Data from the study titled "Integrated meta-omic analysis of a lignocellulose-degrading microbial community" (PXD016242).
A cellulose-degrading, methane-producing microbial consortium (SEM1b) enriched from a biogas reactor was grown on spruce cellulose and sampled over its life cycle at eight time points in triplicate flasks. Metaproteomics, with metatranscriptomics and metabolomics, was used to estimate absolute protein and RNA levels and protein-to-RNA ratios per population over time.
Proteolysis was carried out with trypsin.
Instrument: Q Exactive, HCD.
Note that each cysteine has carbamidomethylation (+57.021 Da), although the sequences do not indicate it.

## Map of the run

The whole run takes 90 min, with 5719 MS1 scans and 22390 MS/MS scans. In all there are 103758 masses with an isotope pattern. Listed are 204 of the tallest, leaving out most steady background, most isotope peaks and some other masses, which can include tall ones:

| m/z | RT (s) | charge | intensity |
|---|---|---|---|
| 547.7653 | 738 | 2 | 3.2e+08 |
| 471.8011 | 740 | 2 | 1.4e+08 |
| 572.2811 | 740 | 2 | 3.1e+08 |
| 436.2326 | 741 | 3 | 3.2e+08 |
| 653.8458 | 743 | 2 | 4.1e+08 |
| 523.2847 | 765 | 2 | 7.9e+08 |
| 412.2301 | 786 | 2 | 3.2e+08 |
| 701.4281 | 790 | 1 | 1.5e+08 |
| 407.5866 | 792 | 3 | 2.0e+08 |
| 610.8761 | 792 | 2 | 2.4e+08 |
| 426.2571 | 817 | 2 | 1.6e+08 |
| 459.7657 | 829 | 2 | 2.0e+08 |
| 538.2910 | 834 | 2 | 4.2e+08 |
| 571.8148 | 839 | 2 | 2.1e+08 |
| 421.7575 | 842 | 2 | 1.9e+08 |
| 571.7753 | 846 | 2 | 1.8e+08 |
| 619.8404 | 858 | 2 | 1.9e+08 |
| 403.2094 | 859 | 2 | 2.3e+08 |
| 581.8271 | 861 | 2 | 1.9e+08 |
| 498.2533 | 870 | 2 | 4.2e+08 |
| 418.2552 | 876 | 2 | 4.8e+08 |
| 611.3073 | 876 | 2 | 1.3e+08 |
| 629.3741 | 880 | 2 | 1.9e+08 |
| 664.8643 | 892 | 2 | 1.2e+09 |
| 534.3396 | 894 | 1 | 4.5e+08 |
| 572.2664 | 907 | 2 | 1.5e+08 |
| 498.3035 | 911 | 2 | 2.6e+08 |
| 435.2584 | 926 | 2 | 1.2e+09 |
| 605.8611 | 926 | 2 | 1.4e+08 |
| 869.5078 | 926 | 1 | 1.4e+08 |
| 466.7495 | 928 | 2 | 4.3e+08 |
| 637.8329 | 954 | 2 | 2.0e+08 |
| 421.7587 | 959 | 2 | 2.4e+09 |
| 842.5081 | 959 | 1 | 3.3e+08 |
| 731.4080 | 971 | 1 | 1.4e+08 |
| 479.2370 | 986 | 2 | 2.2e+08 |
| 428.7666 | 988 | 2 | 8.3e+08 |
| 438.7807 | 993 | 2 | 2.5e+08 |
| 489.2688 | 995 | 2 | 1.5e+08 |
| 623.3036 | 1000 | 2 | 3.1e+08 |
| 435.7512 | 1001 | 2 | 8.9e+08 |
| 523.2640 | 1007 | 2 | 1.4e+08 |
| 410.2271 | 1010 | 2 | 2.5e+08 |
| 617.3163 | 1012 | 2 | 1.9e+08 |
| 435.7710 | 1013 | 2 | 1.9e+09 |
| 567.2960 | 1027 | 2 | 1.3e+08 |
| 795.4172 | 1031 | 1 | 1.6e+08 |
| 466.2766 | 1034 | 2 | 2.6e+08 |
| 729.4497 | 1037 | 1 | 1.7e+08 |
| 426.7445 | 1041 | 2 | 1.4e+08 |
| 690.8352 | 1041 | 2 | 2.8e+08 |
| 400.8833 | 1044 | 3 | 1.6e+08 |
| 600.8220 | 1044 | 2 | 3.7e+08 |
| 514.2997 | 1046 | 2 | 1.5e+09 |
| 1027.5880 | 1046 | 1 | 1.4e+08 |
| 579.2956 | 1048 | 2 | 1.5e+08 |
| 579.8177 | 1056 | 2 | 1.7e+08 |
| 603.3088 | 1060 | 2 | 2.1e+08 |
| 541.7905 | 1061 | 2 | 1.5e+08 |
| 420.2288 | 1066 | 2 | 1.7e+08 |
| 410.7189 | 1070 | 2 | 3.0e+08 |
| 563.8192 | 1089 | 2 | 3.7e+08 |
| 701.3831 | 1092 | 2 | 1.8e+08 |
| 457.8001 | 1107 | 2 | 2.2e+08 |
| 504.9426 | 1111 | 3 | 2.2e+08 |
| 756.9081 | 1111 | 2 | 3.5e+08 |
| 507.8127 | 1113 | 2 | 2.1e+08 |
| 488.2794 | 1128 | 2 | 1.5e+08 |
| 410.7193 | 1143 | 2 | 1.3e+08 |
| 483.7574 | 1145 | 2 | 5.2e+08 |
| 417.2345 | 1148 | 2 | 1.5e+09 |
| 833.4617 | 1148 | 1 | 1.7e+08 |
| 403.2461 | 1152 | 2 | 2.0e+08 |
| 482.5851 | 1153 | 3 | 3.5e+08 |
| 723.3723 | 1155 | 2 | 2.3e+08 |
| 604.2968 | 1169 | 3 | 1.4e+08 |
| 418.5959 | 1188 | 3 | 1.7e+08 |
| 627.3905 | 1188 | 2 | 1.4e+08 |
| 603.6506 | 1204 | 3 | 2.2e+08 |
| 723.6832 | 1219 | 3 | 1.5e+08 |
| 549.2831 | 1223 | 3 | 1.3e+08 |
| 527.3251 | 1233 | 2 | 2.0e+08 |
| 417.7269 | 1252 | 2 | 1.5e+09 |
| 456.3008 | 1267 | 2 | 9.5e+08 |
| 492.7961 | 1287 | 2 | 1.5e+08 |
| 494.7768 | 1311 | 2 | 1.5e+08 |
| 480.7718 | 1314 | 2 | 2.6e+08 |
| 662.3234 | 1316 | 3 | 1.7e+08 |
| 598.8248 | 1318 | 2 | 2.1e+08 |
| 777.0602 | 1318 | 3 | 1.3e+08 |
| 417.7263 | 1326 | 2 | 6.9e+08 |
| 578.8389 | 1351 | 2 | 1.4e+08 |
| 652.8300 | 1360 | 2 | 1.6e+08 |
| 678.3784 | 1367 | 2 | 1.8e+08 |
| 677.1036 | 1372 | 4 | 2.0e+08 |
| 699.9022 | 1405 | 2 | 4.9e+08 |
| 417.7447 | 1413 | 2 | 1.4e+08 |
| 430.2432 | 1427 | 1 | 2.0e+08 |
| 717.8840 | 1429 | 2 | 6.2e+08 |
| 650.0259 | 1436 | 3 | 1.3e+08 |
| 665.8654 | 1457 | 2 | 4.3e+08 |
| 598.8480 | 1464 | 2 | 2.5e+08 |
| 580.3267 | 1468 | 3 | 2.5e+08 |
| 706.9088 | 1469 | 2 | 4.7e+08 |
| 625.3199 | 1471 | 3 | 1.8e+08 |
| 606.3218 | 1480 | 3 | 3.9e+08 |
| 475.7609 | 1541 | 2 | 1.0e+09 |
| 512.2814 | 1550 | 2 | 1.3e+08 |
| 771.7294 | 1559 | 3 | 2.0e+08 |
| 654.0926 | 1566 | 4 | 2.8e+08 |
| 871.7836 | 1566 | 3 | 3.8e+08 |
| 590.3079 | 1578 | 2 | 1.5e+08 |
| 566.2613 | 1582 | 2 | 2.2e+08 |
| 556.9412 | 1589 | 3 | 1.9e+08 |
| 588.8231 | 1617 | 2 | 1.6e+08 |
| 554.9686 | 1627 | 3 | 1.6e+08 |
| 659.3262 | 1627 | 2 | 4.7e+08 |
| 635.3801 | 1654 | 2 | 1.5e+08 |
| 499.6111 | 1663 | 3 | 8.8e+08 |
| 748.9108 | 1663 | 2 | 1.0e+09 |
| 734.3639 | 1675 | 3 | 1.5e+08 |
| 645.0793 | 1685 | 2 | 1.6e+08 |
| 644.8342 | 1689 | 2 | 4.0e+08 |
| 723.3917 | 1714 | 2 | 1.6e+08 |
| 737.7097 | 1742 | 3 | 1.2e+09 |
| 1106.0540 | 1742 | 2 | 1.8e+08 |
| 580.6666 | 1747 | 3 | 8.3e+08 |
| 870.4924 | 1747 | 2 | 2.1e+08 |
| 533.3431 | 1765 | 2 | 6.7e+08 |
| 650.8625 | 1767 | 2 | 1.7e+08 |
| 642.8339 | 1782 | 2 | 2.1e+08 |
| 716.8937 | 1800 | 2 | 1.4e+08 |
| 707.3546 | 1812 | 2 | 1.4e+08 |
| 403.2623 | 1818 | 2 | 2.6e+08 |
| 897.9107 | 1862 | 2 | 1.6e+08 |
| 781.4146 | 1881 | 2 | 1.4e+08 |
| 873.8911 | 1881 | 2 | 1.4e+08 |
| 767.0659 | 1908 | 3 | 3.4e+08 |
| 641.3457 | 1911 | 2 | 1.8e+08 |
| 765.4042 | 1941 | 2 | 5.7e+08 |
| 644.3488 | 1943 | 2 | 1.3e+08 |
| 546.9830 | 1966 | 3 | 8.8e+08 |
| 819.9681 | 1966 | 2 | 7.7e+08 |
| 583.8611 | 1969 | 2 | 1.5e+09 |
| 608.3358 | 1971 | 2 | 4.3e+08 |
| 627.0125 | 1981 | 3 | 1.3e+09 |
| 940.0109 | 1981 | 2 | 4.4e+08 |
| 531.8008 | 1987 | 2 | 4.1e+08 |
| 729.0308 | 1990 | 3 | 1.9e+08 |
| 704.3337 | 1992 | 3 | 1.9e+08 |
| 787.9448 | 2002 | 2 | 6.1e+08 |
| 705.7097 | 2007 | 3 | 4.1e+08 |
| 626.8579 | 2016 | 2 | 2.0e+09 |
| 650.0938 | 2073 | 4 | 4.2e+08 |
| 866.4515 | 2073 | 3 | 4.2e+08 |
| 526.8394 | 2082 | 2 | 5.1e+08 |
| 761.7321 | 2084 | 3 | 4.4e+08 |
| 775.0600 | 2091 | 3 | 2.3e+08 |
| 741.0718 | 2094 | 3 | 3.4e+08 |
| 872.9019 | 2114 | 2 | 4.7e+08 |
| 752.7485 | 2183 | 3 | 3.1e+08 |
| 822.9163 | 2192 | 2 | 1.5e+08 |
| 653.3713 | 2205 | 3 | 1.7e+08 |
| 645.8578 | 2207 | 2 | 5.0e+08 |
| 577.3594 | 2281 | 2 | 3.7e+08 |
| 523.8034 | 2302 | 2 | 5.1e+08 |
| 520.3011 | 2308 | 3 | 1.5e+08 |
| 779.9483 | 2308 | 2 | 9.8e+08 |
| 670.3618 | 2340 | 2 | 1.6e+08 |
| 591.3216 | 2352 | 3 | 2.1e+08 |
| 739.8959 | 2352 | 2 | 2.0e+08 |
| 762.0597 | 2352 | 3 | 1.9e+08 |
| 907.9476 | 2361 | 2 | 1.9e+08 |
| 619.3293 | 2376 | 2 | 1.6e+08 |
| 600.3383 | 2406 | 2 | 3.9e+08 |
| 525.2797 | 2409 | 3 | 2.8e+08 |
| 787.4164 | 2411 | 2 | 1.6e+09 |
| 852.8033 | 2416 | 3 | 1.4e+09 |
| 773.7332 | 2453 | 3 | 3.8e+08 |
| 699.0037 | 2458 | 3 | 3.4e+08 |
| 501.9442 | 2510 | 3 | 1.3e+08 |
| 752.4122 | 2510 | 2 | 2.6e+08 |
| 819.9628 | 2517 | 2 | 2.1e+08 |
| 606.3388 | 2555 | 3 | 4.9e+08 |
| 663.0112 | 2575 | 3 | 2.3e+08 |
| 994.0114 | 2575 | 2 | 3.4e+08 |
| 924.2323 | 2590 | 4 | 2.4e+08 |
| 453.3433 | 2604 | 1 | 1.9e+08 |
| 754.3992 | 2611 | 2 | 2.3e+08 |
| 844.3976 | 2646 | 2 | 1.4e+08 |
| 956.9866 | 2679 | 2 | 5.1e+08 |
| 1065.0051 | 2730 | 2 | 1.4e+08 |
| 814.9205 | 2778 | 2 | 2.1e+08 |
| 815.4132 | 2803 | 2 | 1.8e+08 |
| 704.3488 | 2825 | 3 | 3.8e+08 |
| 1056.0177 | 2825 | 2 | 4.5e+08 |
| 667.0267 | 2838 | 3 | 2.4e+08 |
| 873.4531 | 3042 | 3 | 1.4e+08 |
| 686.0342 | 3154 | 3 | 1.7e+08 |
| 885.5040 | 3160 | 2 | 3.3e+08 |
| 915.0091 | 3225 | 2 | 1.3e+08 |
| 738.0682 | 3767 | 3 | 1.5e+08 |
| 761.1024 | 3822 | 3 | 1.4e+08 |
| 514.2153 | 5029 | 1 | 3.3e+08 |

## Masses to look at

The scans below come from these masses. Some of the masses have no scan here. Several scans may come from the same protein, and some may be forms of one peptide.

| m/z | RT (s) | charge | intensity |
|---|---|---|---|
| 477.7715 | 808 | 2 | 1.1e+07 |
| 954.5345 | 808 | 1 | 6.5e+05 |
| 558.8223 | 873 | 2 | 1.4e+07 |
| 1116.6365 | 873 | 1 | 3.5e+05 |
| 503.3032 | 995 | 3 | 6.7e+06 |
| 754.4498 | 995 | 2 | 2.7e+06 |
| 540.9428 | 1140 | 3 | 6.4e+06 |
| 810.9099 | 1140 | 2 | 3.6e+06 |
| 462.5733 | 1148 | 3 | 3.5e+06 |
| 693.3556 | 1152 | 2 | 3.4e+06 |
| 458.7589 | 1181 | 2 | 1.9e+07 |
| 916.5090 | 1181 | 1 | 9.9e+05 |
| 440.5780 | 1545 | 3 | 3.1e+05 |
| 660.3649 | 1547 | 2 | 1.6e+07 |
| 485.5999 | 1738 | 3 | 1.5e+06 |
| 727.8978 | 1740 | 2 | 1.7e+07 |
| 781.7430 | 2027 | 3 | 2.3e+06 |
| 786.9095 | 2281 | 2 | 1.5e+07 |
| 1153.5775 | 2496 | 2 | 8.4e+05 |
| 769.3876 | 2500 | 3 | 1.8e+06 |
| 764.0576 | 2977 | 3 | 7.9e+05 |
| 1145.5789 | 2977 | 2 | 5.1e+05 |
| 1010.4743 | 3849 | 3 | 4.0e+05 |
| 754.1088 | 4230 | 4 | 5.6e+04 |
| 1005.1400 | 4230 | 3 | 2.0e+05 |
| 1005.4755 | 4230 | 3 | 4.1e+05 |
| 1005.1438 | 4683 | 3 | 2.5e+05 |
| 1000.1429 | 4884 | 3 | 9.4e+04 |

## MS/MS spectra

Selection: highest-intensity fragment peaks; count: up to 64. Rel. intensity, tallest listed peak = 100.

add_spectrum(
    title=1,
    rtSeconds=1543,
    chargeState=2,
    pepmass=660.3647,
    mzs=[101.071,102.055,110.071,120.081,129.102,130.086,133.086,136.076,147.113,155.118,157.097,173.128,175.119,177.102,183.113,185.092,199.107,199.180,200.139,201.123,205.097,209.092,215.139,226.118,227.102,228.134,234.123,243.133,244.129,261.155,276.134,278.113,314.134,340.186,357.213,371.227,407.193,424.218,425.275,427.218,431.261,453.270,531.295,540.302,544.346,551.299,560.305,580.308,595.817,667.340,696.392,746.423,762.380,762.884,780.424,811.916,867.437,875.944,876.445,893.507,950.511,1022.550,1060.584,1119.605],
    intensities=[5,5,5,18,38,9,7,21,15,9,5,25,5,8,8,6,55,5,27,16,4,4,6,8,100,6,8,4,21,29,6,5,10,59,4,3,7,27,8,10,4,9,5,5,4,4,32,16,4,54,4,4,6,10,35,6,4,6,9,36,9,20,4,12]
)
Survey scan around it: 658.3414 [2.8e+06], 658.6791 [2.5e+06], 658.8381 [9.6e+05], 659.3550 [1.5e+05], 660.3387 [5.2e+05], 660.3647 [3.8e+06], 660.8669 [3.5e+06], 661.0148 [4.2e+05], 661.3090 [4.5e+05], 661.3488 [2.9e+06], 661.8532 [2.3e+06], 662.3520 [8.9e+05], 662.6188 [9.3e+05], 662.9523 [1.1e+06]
Assigned peaks:
* 147.113 = y1
* 261.155 = y2
* 424.218 = y3
* 580.308 = y5
* 667.340 = y6
* 780.424 = y7
* 893.507 = y8
* 1022.550 = y9
* 1119.605 = y10
* 560.305 = y10++
* 201.123 = b2
* 427.218 = b4
* 540.302 = b5
* 129.102 = y1-H2O
* 130.086 = y1-NH3
* 244.129 = y2-NH3
* 407.193 = y3-NH3
* 551.299 = y10-H2O++
* 183.113 = b2-H2O
* 173.128 = a2
* 157.097 = GV internal
* 185.092 = SP internal
* 199.107 = PE-CO internal
* 209.092 = PE-H2O internal
* 215.139 = EL-CO internal
* 227.102 = PE internal
* 243.133 = EL internal
* 278.113 = YN internal
* 314.134 = SPE internal
* 340.186 = PEL internal
* 357.213 = ISGV internal
* 371.227 = LISG internal
* 453.270 = PELI internal
* 102.055 = imm E
* 136.076 = imm Y
Top hit: LSPELISGVYNK
Estimated probability: 0.99
Could also be: none found
Protein: Cell shape-determining protein MreB (mreB, O27103, Methanothermobacter thermautotrophicus)

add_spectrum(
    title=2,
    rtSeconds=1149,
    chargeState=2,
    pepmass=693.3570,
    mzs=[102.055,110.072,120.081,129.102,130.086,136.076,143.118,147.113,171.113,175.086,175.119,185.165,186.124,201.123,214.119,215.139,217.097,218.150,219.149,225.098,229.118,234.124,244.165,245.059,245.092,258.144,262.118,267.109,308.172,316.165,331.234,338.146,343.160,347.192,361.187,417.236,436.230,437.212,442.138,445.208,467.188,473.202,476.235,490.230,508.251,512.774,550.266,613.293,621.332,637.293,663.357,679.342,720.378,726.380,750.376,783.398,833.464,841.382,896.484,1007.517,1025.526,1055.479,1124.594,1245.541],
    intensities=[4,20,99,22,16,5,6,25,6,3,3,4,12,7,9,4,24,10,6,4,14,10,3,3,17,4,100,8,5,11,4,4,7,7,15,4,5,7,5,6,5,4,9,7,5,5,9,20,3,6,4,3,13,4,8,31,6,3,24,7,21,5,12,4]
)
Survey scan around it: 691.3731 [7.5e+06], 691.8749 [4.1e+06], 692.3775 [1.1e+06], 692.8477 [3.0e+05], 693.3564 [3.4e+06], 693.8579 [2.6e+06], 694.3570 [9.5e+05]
Assigned peaks:
* 147.113 = y1
* 347.192 = y3
* 476.235 = y4
* 613.293 = y5
* 726.380 = y6
* 783.398 = y7
* 896.484 = y8
* 1025.526 = y9
* 1124.594 = y10
* 262.118 = b2
* 361.187 = b3
* 490.230 = b4
* 129.102 = y1-H2O
* 130.086 = y1-NH3
* 258.144 = y2-H2O
* 1007.517 = y9-H2O
* 245.092 = b2-NH3
* 473.202 = b4-NH3
* 234.124 = a2
* 143.118 = IG-CO internal
* 171.113 = IG internal
* 186.124 = NV-CO internal
* 201.123 = VE-CO internal
* 214.119 = NV internal
* 229.118 = VE internal
* 267.109 = HE internal
* 308.172 = GIH internal
* 338.146 = HEA internal
* 343.160 = NVE internal
* 437.212 = GIHE internal
* 467.188 = HEAE internal
* 102.055 = imm E
* 110.072 = imm H
* 120.081 = imm F
Top hit: FNVEIGIHEAEK
Estimated probability: 0.99
Could also be: none found
Protein: Cell shape-determining protein MreB (mreB, O27103, Methanothermobacter thermautotrophicus)

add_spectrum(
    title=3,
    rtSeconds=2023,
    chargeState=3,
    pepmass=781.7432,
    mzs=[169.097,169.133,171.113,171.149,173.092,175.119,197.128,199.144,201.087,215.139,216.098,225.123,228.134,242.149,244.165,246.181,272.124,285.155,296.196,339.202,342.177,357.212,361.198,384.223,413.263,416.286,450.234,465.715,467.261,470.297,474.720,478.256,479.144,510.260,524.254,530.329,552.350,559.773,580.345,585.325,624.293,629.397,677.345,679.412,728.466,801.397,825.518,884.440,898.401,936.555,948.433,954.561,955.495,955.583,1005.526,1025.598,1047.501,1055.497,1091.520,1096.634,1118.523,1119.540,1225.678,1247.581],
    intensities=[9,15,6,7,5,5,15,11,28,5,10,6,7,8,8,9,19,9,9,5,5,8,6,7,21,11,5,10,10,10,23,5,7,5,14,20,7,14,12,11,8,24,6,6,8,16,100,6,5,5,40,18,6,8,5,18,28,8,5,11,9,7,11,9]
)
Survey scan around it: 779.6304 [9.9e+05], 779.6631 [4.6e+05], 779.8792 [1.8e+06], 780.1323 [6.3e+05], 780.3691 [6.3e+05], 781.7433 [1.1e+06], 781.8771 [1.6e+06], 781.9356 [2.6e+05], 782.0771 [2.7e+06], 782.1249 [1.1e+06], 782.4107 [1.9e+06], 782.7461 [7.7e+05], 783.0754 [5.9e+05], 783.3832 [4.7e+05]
Assigned peaks:
* 246.181 = y2
* 416.286 = y4
* 530.329 = y5
* 629.397 = y6
* 728.466 = y7
* 825.518 = y8
* 413.263 = y8++
* 954.561 = y9
* 1025.598 = y10
* 1096.634 = y11
* 1225.678 = y12
* 357.212 = b3
* 470.297 = b4
* 585.325 = b5
* 801.397 = b7
* 948.433 = b8
* 474.720 = b8++
* 1047.501 = b9
* 524.254 = b9++
* 559.773 = b10++
* 1247.581 = b11
* 624.293 = b11++
* 936.555 = y9-H2O
* 339.202 = b3-H2O
* 884.440 = b8-CH4SO
* 465.715 = b8-H2O++
* 169.133 = PV-CO internal
* 171.113 = VA internal
* 171.149 = VV-CO internal
* 173.092 = AE-CO internal
* 197.128 = PV internal
* 199.144 = VV internal
* 201.087 = AE internal
* 272.124 = AEA internal
* 285.155 = NGI internal
* 296.196 = PVV internal
* 384.223 = VNGI internal
* 467.261 = PVVNG internal
* 479.144 = DSEM(ox) internal
* 580.345 = PVVNGI internal
Top hit: KVEIDSEM(ox)VAEAAEPVVNGIVK
Estimated probability: 0.99
Could also be: none found
Protein: Cell shape-determining protein MreB (mreB, O27103, Methanothermobacter thermautotrophicus)

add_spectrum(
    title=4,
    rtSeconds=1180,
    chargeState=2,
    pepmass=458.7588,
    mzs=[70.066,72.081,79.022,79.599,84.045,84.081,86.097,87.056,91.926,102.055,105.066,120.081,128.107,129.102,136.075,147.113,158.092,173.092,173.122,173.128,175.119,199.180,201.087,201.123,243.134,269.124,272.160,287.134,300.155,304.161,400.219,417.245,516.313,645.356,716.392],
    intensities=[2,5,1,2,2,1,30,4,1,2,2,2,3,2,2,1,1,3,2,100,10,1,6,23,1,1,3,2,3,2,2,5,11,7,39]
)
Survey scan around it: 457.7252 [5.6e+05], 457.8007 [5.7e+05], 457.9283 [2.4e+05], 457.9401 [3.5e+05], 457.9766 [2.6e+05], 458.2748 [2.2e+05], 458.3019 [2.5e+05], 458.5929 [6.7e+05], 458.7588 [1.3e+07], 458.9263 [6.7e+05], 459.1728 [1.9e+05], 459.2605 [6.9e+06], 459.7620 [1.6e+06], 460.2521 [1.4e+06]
Assigned peaks:
* 175.119 = y1
* 304.161 = y2
* 417.245 = y3
* 516.313 = y4
* 645.356 = y5
* 716.392 = y6
* 201.123 = b2
* 272.160 = b3
* 158.092 = y1-NH3
* 287.134 = y2-NH3
* 400.219 = y3-NH3
* 173.128 = a2
* 173.092 = AE-CO internal
* 201.087 = AE internal
* 243.134 = LE internal
* 300.155 = AEV internal
* 72.081 = imm V
* 84.045 = imm E-H2O
* 86.097 = imm L/I
* 102.055 = imm E
Top hit: SIAEVLER
Estimated probability: 0.99
Could also be: none found
Protein: Cell shape-determining protein MreB (mreB, O27103, Methanothermobacter thermautotrophicus)

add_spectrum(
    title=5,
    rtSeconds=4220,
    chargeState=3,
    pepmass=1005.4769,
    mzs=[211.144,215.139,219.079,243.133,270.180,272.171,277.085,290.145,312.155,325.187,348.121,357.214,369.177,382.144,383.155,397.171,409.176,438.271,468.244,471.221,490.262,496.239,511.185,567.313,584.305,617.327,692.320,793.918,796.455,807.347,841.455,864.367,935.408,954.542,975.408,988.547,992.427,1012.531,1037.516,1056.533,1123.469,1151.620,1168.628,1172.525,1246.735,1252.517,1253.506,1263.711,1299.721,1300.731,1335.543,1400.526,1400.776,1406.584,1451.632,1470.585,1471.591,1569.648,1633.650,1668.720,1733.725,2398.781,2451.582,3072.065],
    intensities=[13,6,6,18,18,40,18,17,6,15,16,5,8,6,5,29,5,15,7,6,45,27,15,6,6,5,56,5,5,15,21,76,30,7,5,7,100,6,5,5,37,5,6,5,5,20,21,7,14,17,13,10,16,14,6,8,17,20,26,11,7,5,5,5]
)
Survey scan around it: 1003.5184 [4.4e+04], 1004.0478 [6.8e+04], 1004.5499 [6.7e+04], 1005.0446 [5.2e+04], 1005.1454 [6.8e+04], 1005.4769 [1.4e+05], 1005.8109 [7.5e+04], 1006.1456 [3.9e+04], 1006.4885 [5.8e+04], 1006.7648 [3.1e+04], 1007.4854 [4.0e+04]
Assigned peaks:
* 290.145 = y2
* 490.262 = y4
* 692.320 = y6
* 807.347 = y7
* 864.367 = y8
* 935.408 = y9
* 992.427 = y10
* 1123.469 = y11
* 1252.517 = y12
* 1470.585 = y14
* 1633.650 = y15
* 270.180 = b3
* 1168.628 = b12
* 975.408 = y10-NH3
* 1335.543 = y13-CH4SO
* 1406.584 = y14-CH4SO
* 1569.648 = y15-CH4SO
* 1668.720 = y16-CH4SO
* 468.244 = b5-H2O
* 567.313 = b6-H2O
* 1037.516 = b11-H2O
* 215.139 = IE-CO internal
* 219.079 = AM(ox) internal
* 243.133 = IE internal
* 277.085 = M(ox)E internal
* 348.121 = AM(ox)E internal
* 382.144 = YAM(ox) internal
* 511.185 = YAM(ox)E internal
* 1471.591 = y14 iso1
Top hit: GVIESVAQAEALLVYAM(ox)EMGAGDSDSIDR via the M+1 peak
Estimated probability: 0.90
Could also be: none found
Protein: Cell shape-determining protein MreB (mreB, O27103, Methanothermobacter thermautotrophicus)

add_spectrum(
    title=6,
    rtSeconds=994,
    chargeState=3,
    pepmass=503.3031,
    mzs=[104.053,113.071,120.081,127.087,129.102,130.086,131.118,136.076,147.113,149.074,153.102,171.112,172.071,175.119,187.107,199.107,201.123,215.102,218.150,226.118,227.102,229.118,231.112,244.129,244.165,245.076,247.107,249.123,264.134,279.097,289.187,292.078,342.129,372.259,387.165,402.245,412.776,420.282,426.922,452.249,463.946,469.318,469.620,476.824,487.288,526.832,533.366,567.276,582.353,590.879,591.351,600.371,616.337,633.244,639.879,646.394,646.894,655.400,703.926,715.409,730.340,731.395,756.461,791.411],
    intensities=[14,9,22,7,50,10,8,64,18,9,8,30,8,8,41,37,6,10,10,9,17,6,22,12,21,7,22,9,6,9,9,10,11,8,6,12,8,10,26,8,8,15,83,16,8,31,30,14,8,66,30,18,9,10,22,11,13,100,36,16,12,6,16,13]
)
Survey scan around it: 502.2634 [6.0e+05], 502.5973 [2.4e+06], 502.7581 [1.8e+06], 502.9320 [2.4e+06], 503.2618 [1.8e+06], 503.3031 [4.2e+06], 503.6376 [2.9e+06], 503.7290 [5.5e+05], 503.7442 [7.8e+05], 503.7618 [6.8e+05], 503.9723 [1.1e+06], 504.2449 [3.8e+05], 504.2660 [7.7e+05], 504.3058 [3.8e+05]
Assigned peaks:
* 147.113 = y1
* 420.282 = y7++
* 476.824 = y8++
* 533.366 = y9++
* 590.879 = y10++
* 655.400 = y11++
* 703.926 = y12++
* 469.620 = y12+++
* 199.107 = b2
* 129.102 = y1-H2O
* 130.086 = y1-NH3
* 646.394 = y11-H2O++
* 171.112 = a2
* 342.129 = PED internal
* 646.894 = y11-H2O++ iso1
Top hit: TPEDIIAVRPLRK
Estimated probability: 0.99
Could also be: none found
Protein: Cell shape-determining protein MreB (mreB, O27103, Methanothermobacter thermautotrophicus)

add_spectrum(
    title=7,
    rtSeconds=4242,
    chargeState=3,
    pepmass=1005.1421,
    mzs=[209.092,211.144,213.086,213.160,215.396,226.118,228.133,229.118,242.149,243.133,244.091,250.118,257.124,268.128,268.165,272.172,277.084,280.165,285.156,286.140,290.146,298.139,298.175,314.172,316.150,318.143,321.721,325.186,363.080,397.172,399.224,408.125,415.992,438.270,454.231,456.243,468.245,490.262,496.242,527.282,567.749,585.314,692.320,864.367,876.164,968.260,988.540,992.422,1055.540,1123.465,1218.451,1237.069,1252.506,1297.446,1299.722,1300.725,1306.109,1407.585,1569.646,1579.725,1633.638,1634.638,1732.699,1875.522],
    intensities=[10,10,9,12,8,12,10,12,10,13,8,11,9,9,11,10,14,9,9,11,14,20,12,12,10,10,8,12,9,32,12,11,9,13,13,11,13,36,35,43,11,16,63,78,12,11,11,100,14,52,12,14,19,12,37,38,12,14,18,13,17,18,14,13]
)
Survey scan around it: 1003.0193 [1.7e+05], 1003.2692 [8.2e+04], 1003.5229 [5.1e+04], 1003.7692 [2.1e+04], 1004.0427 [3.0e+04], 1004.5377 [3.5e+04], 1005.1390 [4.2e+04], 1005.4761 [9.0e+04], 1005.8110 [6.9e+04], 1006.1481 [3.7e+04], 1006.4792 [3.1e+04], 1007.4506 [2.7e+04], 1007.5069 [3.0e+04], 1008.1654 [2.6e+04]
Assigned peaks:
* 290.146 = y2
* 490.262 = y4
* 692.320 = y6
* 864.367 = y8
* 992.422 = y10
* 1123.465 = y11
* 1252.506 = y12
* 1633.638 = y15
* 1732.699 = y16
* 399.224 = b4
* 585.314 = b6
* 1055.540 = b11
* 1569.646 = y15-CH4SO
* 468.245 = b5-H2O
* 244.091 = AGD internal
* 298.139 = ESV-H2O internal
* 314.172 = EAL internal
* 316.150 = ESV internal
* 408.125 = M(ox)EM internal
* 1634.638 = y15 iso1
Top hit: GVIESVAQAEALLVYAM(ox)EMGAGDSDSIDR
Estimated probability: 0.90
Could also be: none found
Protein: Cell shape-determining protein MreB (mreB, O27103, Methanothermobacter thermautotrophicus)

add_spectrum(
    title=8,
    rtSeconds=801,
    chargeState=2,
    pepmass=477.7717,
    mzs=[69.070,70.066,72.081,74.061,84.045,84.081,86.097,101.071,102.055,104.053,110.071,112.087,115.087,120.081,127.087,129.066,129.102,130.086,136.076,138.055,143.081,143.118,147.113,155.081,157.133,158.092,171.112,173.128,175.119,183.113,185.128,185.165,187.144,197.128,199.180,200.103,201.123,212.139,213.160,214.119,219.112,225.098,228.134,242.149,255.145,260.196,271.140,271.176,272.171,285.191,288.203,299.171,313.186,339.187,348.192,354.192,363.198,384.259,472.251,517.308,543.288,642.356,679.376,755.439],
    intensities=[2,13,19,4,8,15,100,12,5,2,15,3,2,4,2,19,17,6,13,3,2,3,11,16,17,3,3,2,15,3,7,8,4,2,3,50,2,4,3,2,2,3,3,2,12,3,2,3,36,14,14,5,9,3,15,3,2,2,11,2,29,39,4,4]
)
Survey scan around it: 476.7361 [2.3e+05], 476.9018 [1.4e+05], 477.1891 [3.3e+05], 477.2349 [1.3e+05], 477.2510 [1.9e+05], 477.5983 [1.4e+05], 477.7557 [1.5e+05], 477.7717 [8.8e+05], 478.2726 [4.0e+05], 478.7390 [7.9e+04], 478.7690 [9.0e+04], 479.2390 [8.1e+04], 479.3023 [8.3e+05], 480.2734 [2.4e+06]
Assigned peaks:
* 175.119 = y1
* 272.171 = y2
* 472.251 = y4
* 543.288 = y5
* 642.356 = y6
* 755.439 = y7
* 129.066 = b2
* 200.103 = b3
* 313.186 = b4
* 158.092 = y1-NH3
* 255.145 = y2-NH3
* 101.071 = a2
* 285.191 = a4
* 115.087 = AA-CO internal
* 143.081 = AA internal
* 143.118 = VA-CO internal
* 157.133 = AI-CO internal
* 171.112 = VA internal
* 185.128 = AI internal
* 185.165 = IV-CO internal
* 213.160 = IV internal
* 242.149 = VAA internal
* 70.066 = imm P
* 72.081 = imm V
* 84.045 = imm E-H2O
* 86.097 = imm L/I
* 102.055 = imm E
* 112.087 = imm R-NH3
Top hit: GAAIVAAEPR
Estimated probability: 0.99
Could also be: none found
Protein: Cell shape-determining protein MreB (mreB, O27103, Methanothermobacter thermautotrophicus)

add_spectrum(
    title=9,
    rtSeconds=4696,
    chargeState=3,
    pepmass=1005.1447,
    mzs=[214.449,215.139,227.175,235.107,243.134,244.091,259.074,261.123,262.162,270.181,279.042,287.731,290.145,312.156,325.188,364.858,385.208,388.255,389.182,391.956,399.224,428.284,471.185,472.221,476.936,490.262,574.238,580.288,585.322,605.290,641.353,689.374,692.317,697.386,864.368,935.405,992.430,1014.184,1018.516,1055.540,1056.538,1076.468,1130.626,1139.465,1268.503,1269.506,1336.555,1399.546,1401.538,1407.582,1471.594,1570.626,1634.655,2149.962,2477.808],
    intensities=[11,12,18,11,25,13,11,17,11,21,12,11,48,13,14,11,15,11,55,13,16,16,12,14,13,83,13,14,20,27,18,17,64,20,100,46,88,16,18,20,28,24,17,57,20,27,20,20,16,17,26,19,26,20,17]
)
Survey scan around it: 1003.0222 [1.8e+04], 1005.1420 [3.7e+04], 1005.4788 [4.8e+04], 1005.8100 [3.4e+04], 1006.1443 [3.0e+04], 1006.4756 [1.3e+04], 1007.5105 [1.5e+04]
Same precursor as scan 7, but 8 min later. A modification may sit on another residue here, which would move the fragments between the two sites. Shared peaks include that scan's b4, b6, b11, y2, y4, y6, y8 and y10.
Assigned peaks:
* 290.145 = y2
* 490.262 = y4
* 605.290 = y5
* 692.317 = y6
* 864.368 = y8
* 935.405 = y9
* 992.430 = y10
* 1139.465 = y11
* 1268.503 = y12
* 1399.546 = y13
* 270.181 = b3
* 399.224 = b4
* 585.322 = b6
* 1055.540 = b11
* 215.139 = IE-CO internal
* 227.175 = LL internal
* 235.107 = YA internal
* 243.134 = IE internal
* 244.091 = AGD internal
* 385.208 = AEAL internal
* 1269.506 = y12 iso1
Top hit: GVIESVAQAEALLVYAMEM(ox)GAGDSDSIDR
Estimated probability: 0.99
Could also be: none found
Protein: Cell shape-determining protein MreB (mreB, O27103, Methanothermobacter thermautotrophicus)

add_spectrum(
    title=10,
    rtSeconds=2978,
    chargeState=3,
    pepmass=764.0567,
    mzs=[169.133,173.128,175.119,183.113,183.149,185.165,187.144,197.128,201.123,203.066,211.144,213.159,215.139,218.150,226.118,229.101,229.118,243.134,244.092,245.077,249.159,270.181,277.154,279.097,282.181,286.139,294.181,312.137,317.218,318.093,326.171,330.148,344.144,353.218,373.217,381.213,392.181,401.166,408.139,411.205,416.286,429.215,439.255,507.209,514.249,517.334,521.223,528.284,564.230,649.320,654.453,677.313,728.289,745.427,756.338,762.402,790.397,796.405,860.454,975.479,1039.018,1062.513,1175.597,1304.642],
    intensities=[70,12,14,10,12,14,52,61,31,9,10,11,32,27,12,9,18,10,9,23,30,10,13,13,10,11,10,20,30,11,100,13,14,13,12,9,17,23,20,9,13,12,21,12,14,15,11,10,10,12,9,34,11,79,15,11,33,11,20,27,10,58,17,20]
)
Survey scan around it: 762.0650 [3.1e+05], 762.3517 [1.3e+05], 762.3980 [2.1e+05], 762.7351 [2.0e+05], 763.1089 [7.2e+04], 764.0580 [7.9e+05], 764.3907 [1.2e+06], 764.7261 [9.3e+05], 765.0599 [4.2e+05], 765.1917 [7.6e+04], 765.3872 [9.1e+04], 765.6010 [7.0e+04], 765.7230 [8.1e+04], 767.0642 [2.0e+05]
Assigned peaks:
* 218.150 = y2
* 317.218 = y3
* 416.286 = y4
* 517.334 = y5
* 745.427 = y7
* 373.217 = y7++
* 860.454 = y8
* 975.479 = y9
* 1062.513 = y10
* 1175.597 = y11
* 1304.642 = y12
* 277.154 = b2
* 392.181 = b3
* 521.223 = b4
* 677.313 = b6
* 790.397 = b7
* 201.123 = y2-NH3
* 249.159 = a2
* 649.320 = a6
* 762.402 = a7
* 270.181 = VGI internal
* 286.139 = EVG internal
* 312.137 = PMT-H2O internal
* 318.093 = SDD internal
* 326.171 = PVE internal
* 330.148 = PMT internal
* 344.144 = DEV internal
* 401.166 = DEVG internal
* 408.139 = YDE internal
* 429.215 = PMTV internal
* 439.255 = IPVE internal
* 507.209 = YDEV internal
* 528.284 = PMTVV internal
Top hit: IYDEVGIPVEISDDPMTVVAK
Estimated probability: 0.99
Could also be: none found
Protein: Cell shape-determining protein MreB (mreB, O27103, Methanothermobacter thermautotrophicus)

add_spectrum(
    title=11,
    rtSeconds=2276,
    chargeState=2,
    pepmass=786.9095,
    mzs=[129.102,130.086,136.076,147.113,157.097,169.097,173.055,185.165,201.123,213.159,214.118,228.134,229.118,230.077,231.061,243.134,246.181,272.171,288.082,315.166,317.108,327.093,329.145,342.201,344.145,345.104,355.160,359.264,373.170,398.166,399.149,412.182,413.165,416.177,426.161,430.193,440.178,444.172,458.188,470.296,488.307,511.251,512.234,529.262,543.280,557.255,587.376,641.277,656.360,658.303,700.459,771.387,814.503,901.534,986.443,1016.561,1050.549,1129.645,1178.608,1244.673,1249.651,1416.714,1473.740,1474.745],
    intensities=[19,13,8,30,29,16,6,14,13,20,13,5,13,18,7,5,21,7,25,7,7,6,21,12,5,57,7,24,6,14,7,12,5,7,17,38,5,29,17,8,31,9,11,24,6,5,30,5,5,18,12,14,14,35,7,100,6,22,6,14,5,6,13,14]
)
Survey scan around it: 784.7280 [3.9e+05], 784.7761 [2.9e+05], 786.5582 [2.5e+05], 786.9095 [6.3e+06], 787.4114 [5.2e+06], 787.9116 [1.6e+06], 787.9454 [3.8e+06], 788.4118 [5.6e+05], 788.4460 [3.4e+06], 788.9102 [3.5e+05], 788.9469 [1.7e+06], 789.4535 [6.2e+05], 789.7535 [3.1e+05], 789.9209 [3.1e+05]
Assigned peaks:
* 147.113 = y1
* 246.181 = y2
* 359.264 = y3
* 488.307 = y4
* 587.376 = y5
* 700.459 = y6
* 814.503 = y7
* 901.534 = y8
* 1016.561 = y9
* 1129.645 = y10
* 1244.673 = y11
* 1416.714 = y13
* 1473.740 = y14
* 157.097 = b2
* 214.118 = b3
* 329.145 = b4
* 444.172 = b5
* 557.255 = b6
* 986.443 = b10
* 130.086 = y1-NH3
* 470.296 = y4-H2O
* 426.161 = b5-H2O
* 129.102 = a2
* 416.177 = a5
* 529.262 = a6
* 173.055 = GD internal
* 185.165 = IV-CO internal
* 201.123 = DI-CO internal
* 213.159 = IV internal
* 228.134 = NI internal
* 229.118 = DI internal
* 230.077 = GGD internal
* 231.061 = DD internal
* 243.134 = EL internal
* 288.082 = GDD internal
* 315.166 = SNI internal
* 317.108 = DSN internal
* 342.201 = IVE internal
* 344.145 = DDI internal
* 345.104 = GGDD internal
* 430.193 = IDSN internal
* 1474.745 = y14 iso1
Top hit: VGGDDIDSNIVELVK
Estimated probability: 0.99
Could also be: none found
Protein: Cell shape-determining protein MreB (mreB, O27103, Methanothermobacter thermautotrophicus)

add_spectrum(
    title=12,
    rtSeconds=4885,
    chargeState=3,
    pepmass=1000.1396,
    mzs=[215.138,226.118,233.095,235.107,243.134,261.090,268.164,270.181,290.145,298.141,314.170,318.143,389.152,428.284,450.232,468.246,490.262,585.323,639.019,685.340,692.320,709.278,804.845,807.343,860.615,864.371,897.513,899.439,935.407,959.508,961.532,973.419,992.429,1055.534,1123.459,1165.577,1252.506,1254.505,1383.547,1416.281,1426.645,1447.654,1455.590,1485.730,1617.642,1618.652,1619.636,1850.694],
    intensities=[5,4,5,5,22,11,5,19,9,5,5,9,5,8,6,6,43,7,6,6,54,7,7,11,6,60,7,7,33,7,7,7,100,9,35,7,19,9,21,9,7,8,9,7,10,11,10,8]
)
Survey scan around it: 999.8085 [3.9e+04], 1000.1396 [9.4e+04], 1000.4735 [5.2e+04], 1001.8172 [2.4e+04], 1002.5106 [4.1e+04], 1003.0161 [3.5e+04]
Assigned peaks:
* 290.145 = y2
* 490.262 = y4
* 692.320 = y6
* 807.343 = y7
* 864.371 = y8
* 935.407 = y9
* 992.429 = y10
* 1123.459 = y11
* 1252.506 = y12
* 1383.547 = y13
* 1617.642 = y15
* 270.181 = b3
* 585.323 = b6
* 1055.534 = b11
* 468.246 = b5-H2O
* 215.138 = IE-CO internal
* 233.095 = ME-CO internal
* 235.107 = YA internal
* 243.134 = IE internal
* 261.090 = ME internal
* 314.170 = EAL internal
* 1618.652 = y15 iso1
Top hit: GVIESVAQAEALLVYAMEMGAGDSDSIDR via the M+1 peak
Estimated probability: 0.90
Could also be: GVIESVAQ(deam)AEALLVYAMEMGAGDSDSIDR, 0.05
The 1 Da shift has two readings: isotope or deamidation.
Protein: Cell shape-determining protein MreB (mreB, O27103, Methanothermobacter thermautotrophicus)

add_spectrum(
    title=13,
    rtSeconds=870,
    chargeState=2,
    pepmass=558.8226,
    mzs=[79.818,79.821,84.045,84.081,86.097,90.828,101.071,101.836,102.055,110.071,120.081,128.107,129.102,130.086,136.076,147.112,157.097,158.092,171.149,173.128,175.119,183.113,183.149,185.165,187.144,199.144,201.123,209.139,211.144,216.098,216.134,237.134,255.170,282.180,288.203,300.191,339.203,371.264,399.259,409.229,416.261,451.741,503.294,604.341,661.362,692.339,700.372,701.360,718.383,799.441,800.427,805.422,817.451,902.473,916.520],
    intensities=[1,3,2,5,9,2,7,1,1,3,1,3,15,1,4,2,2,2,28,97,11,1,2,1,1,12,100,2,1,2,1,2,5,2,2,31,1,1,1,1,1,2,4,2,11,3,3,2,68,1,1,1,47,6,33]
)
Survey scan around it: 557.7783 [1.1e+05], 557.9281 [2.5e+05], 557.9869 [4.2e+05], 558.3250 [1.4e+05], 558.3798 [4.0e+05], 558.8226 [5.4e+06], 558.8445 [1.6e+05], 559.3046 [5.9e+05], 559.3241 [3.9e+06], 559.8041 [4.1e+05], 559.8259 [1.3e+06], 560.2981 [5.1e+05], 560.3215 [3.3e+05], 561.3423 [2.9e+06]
Assigned peaks:
* 175.119 = y1
* 288.203 = y2
* 416.261 = y3
* 503.294 = y4
* 604.341 = y5
* 661.362 = y6
* 718.383 = y7
* 817.451 = y8
* 409.229 = y8++
* 916.520 = y9
* 201.123 = b2
* 300.191 = b3
* 399.259 = b4
* 158.092 = y1-NH3
* 700.372 = y7-H2O
* 701.360 = y7-NH3
* 799.441 = y8-H2O
* 800.427 = y8-NH3
* 183.113 = b2-H2O
* 282.180 = b3-H2O
* 173.128 = a2
* 371.264 = a4
* 129.102 = VG-CO internal
* 157.097 = VG internal
* 171.149 = VV-CO internal
* 199.144 = VV internal
* 216.098 = SQ internal
* 84.045 = imm Q-NH3
* 86.097 = imm L/I
* 101.071 = imm Q
Top hit: TVVVGGTSQLR
Estimated probability: 0.99
Could also be: none found
Protein: Cell shape-determining protein MreB (mreB, O27103, Methanothermobacter thermautotrophicus)

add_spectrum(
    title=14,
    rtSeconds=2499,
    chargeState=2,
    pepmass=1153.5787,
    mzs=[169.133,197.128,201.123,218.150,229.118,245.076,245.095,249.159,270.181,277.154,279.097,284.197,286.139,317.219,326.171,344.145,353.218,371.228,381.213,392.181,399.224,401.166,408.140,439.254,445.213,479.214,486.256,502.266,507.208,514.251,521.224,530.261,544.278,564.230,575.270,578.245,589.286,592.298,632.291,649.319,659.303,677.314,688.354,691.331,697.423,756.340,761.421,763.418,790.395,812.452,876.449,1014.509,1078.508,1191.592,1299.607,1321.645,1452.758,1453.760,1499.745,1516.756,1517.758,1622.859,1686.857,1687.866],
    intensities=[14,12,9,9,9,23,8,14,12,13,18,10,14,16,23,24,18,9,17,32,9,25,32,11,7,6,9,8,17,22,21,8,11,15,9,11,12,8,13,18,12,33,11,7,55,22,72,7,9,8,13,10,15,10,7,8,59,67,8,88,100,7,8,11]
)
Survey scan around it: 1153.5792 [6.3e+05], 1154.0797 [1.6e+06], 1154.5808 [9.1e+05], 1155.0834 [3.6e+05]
Compared with scan 10, the neutral mass is about 15.99 Da heavier. Recurring here: scan 10's b2, b3, b4, b6, b7, y2 and y3. Shifted by that mass: scan 10's y7 to 761.421, y8 to 876.449, y10 to 1078.508, y11 to 1191.592.
Assigned peaks:
* 218.150 = y2
* 317.219 = y3
* 761.421 = y7
* 876.449 = y8
* 1078.508 = y10
* 1191.592 = y11
* 1516.756 = y14
* 1686.857 = y16
* 277.154 = b2
* 392.181 = b3
* 521.224 = b4
* 677.314 = b6
* 790.395 = b7
* 201.123 = y2-NH3
* 697.423 = y7-CH4SO
* 812.452 = y8-CH4SO
* 1014.509 = y10-CH4SO
* 1452.758 = y14-CH4SO
* 1622.859 = y16-CH4SO
* 659.303 = b6-H2O
* 249.159 = a2
* 649.319 = a6
* 270.181 = VGI internal
* 286.139 = EVG internal
* 326.171 = PVE internal
* 344.145 = DEV internal
* 371.228 = TVVA internal
* 399.224 = EVGI internal
* 401.166 = DEVG internal
* 408.140 = YDE internal
* 439.254 = IPVE internal
* 445.213 = PM(ox)TV internal
* 507.208 = YDEV internal
* 544.278 = PM(ox)TVV internal
* 1453.760 = y14-CH4SO iso1
* 1517.758 = y14 iso1
* 1687.866 = y16 iso1
Top hit: IYDEVGIPVEISDDPM(ox)TVVAK
Estimated probability: 0.99
Could also be: none found
Protein: Cell shape-determining protein MreB (mreB, O27103, Methanothermobacter thermautotrophicus)

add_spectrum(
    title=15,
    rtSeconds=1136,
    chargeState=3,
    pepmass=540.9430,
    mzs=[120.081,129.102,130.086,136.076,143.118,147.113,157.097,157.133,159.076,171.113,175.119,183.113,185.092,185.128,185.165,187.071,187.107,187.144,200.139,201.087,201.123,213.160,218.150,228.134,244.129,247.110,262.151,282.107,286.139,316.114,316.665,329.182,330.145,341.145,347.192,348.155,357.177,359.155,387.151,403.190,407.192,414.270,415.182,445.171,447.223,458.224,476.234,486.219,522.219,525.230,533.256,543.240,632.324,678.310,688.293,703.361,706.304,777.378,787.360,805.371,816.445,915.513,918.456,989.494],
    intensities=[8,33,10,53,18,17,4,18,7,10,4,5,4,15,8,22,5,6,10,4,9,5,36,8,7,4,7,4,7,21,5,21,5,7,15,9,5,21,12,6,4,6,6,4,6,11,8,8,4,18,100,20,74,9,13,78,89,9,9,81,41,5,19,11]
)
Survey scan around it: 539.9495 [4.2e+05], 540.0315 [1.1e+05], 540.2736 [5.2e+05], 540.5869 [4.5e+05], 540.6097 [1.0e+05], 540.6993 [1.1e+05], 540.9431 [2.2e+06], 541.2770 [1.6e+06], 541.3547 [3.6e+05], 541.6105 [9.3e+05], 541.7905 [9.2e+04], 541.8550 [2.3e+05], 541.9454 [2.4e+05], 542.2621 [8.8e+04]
Assigned peaks:
* 147.113 = y1
* 218.150 = y2
* 347.192 = y3
* 476.234 = y4
* 533.256 = y5
* 632.324 = y6
* 316.665 = y6++
* 703.361 = y7
* 816.445 = y8
* 915.513 = y9
* 244.129 = b2
* 359.155 = b3
* 543.240 = b5
* 706.304 = b6
* 805.371 = b7
* 403.190 = b7++
* 918.456 = b8
* 989.494 = b9
* 129.102 = y1-H2O
* 130.086 = y1-NH3
* 200.139 = y2-H2O
* 201.123 = y2-NH3
* 329.182 = y3-H2O
* 458.224 = y4-H2O
* 341.145 = b3-H2O
* 525.230 = b5-H2O
* 688.293 = b6-H2O
* 787.360 = b7-H2O
* 678.310 = a6
* 777.378 = a7
* 143.118 = AV-CO internal
* 157.097 = VG internal
* 157.133 = LA-CO internal
* 159.076 = GE-CO internal
* 171.113 = AV internal
* 185.092 = PS internal
* 185.128 = LA internal
* 185.165 = VL-CO internal
* 187.071 = GE internal
* 201.087 = EA internal
* 213.160 = VL internal
* 228.134 = AVG internal
* 286.139 = VGE internal
* 316.114 = GEE internal
* 330.145 = PSY-H2O internal
* 348.155 = PSY internal
* 357.177 = AVGE internal
* 387.151 = GEEA internal
* 415.182 = VGEE internal
* 447.223 = PSYV internal
* 136.076 = imm Y
Top hit: KDDPSYVLAVGEEAK
Estimated probability: 0.99
Could also be: none found
Protein: Cell shape-determining protein MreB (mreB, O27103, Methanothermobacter thermautotrophicus)

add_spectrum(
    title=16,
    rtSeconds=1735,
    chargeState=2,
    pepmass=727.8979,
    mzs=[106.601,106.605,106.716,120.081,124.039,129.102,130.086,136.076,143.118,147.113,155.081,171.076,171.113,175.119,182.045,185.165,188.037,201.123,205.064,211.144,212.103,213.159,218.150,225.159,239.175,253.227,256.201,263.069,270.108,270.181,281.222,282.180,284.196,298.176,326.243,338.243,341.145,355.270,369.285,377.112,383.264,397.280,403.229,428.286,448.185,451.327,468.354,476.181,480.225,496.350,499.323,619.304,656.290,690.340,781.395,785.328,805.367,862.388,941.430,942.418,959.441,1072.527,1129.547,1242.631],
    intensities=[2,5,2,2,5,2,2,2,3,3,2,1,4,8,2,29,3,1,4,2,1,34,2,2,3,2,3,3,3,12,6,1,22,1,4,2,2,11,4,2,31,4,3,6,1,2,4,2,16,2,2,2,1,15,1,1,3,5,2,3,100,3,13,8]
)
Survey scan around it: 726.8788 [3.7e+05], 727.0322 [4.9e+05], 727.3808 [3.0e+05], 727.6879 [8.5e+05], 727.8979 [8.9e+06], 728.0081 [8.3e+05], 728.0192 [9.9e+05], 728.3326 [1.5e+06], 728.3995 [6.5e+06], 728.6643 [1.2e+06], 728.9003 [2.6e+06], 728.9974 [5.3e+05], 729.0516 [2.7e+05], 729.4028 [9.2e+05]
Assigned peaks:
* 175.119 = y1
* 403.229 = y3
* 619.304 = y5
* 690.340 = y6
* 805.367 = y7
* 862.388 = y8
* 959.441 = y9
* 480.225 = y9++
* 1072.527 = y10
* 1129.547 = y11
* 1242.631 = y12
* 213.159 = b2
* 326.243 = b3
* 383.264 = b4
* 496.350 = b5
* 941.430 = y9-H2O
* 942.418 = y9-NH3
* 185.165 = a2
* 355.270 = a4
* 468.354 = a5
* 143.118 = IG-CO internal
* 155.081 = PG internal
* 171.113 = IG internal
* 211.144 = IP internal
* 270.108 = PGD internal
* 270.181 = VIG internal
* 284.196 = IGI internal
* 341.145 = PGDA internal
Top hit: IVIGIPGDASEVER
Estimated probability: 0.99
Could also be: none found
Protein: Cell shape-determining protein MreB (mreB, O27103, Methanothermobacter thermautotrophicus)

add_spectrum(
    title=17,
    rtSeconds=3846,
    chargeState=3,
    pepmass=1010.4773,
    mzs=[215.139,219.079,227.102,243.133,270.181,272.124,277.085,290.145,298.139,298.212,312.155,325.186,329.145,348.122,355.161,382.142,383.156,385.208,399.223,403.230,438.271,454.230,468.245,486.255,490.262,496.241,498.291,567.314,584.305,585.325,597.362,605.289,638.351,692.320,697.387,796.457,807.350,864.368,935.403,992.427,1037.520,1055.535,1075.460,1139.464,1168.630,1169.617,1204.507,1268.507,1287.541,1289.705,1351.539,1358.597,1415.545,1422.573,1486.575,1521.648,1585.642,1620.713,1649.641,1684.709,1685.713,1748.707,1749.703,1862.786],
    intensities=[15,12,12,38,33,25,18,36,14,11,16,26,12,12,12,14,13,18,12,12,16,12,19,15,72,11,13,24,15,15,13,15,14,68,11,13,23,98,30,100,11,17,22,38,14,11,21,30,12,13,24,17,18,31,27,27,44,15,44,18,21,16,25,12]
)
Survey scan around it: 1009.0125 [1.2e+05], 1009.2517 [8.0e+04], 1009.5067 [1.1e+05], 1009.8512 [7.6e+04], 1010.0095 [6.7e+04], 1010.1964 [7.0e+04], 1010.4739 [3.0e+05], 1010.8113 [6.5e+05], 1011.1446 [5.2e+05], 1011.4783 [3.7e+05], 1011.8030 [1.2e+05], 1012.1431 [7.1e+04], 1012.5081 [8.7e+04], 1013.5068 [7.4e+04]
Compared with scan 9, the neutral mass is about 16.00 Da heavier. The peaks in common include that scan's y4, y5, y6, y8, y9, y10, y11 and y12. Shifted by that mass: that scan's y13 to 1415.545.
Assigned peaks:
* 290.145 = y2
* 403.230 = y3
* 490.262 = y4
* 605.289 = y5
* 692.320 = y6
* 807.350 = y7
* 864.368 = y8
* 935.403 = y9
* 992.427 = y10
* 1139.464 = y11
* 1268.507 = y12
* 1415.545 = y13
* 1486.575 = y14
* 1649.641 = y15
* 1748.707 = y16
* 270.181 = b3
* 399.223 = b4
* 486.255 = b5
* 585.325 = b6
* 1055.535 = b11
* 1168.630 = b12
* 1075.460 = y11-CH4SO
* 1204.507 = y12-CH4SO
* 1351.539 = y13-CH4SO
* 1422.573 = y14-CH4SO
* 1585.642 = y15-CH4SO
* 1684.709 = y16-CH4SO
* 468.245 = b5-H2O
* 567.314 = b6-H2O
* 638.351 = b7-H2O
* 1037.520 = b11-H2O
* 215.139 = IE-CO internal
* 219.079 = AM(ox) internal
* 243.133 = IE internal
* 272.124 = AEA internal
* 277.085 = M(ox)E internal
* 298.212 = ALL internal
* 329.145 = QAE internal
* 348.122 = AM(ox)E internal
* 382.142 = YAM(ox) internal
* 385.208 = AEAL internal
* 1685.713 = y16-CH4SO iso1
* 1749.703 = y16 iso1
Top hit: GVIESVAQAEALLVYAM(ox)EM(ox)GAGDSDSIDR
Estimated probability: 0.99
Could also be: none found
Protein: Cell shape-determining protein MreB (mreB, O27103, Methanothermobacter thermautotrophicus)

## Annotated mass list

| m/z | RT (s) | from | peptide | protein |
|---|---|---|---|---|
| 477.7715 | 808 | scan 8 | GAAIVAAEPR | mreB |
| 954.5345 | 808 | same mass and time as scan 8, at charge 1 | GAAIVAAEPR | mreB |
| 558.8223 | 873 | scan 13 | TVVVGGTSQLR | mreB |
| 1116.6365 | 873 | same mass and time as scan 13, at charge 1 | TVVVGGTSQLR | mreB |
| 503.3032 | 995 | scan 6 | TPEDIIAVRPLRK | mreB |
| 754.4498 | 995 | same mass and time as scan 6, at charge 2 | TPEDIIAVRPLRK | mreB |
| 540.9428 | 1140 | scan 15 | KDDPSYVLAVGEEAK | mreB |
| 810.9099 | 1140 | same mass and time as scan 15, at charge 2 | KDDPSYVLAVGEEAK | mreB |
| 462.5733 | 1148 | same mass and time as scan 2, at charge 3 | FNVEIGIHEAEK | mreB |
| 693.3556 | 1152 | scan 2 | FNVEIGIHEAEK | mreB |
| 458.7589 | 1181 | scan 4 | SIAEVLER | mreB |
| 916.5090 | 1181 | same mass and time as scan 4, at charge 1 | SIAEVLER | mreB |
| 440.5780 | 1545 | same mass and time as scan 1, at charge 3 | LSPELISGVYNK | mreB |
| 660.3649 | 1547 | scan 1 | LSPELISGVYNK | mreB |
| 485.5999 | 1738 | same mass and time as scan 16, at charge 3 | IVIGIPGDASEVER | mreB |
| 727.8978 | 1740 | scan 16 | IVIGIPGDASEVER | mreB |
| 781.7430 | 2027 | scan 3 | KVEIDSEM(ox)VAEAAEPVVNGIVK | mreB |
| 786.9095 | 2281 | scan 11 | VGGDDIDSNIVELVK | mreB |
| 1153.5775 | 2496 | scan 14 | IYDEVGIPVEISDDPM(ox)TVVAK | mreB |
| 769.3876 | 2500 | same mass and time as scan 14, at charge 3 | IYDEVGIPVEISDDPM(ox)TVVAK | mreB |
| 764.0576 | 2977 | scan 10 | IYDEVGIPVEISDDPMTVVAK | mreB |
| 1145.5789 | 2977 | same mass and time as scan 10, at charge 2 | IYDEVGIPVEISDDPMTVVAK | mreB |
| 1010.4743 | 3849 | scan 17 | GVIESVAQAEALLVYAM(ox)EM(ox)GAGDSDSIDR | mreB |
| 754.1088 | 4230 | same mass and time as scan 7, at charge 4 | GVIESVAQAEALLVYAM(ox)EMGAGDSDSIDR | mreB |
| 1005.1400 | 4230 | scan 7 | GVIESVAQAEALLVYAM(ox)EMGAGDSDSIDR | mreB |
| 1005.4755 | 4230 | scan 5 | GVIESVAQAEALLVYAM(ox)EMGAGDSDSIDR via the M+1 peak | mreB |
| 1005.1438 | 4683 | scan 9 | GVIESVAQAEALLVYAMEM(ox)GAGDSDSIDR | mreB |
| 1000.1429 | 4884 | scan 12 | GVIESVAQAEALLVYAMEMGAGDSDSIDR via the M+1 peak | mreB |

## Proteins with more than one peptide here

- Scans 1, 2, 3, 4, 5, 6, 7, 8, 9, 10, 11, 12, 13, 14, 15, 16 and 17: 12 peptides of Cell shape-determining protein MreB (mreB, O27103, Methanothermobacter thermautotrophicus). These scans cover residues 54-68, 74-129, 195-209, 212-223, 256-308 and 314-344 of its 356 residues.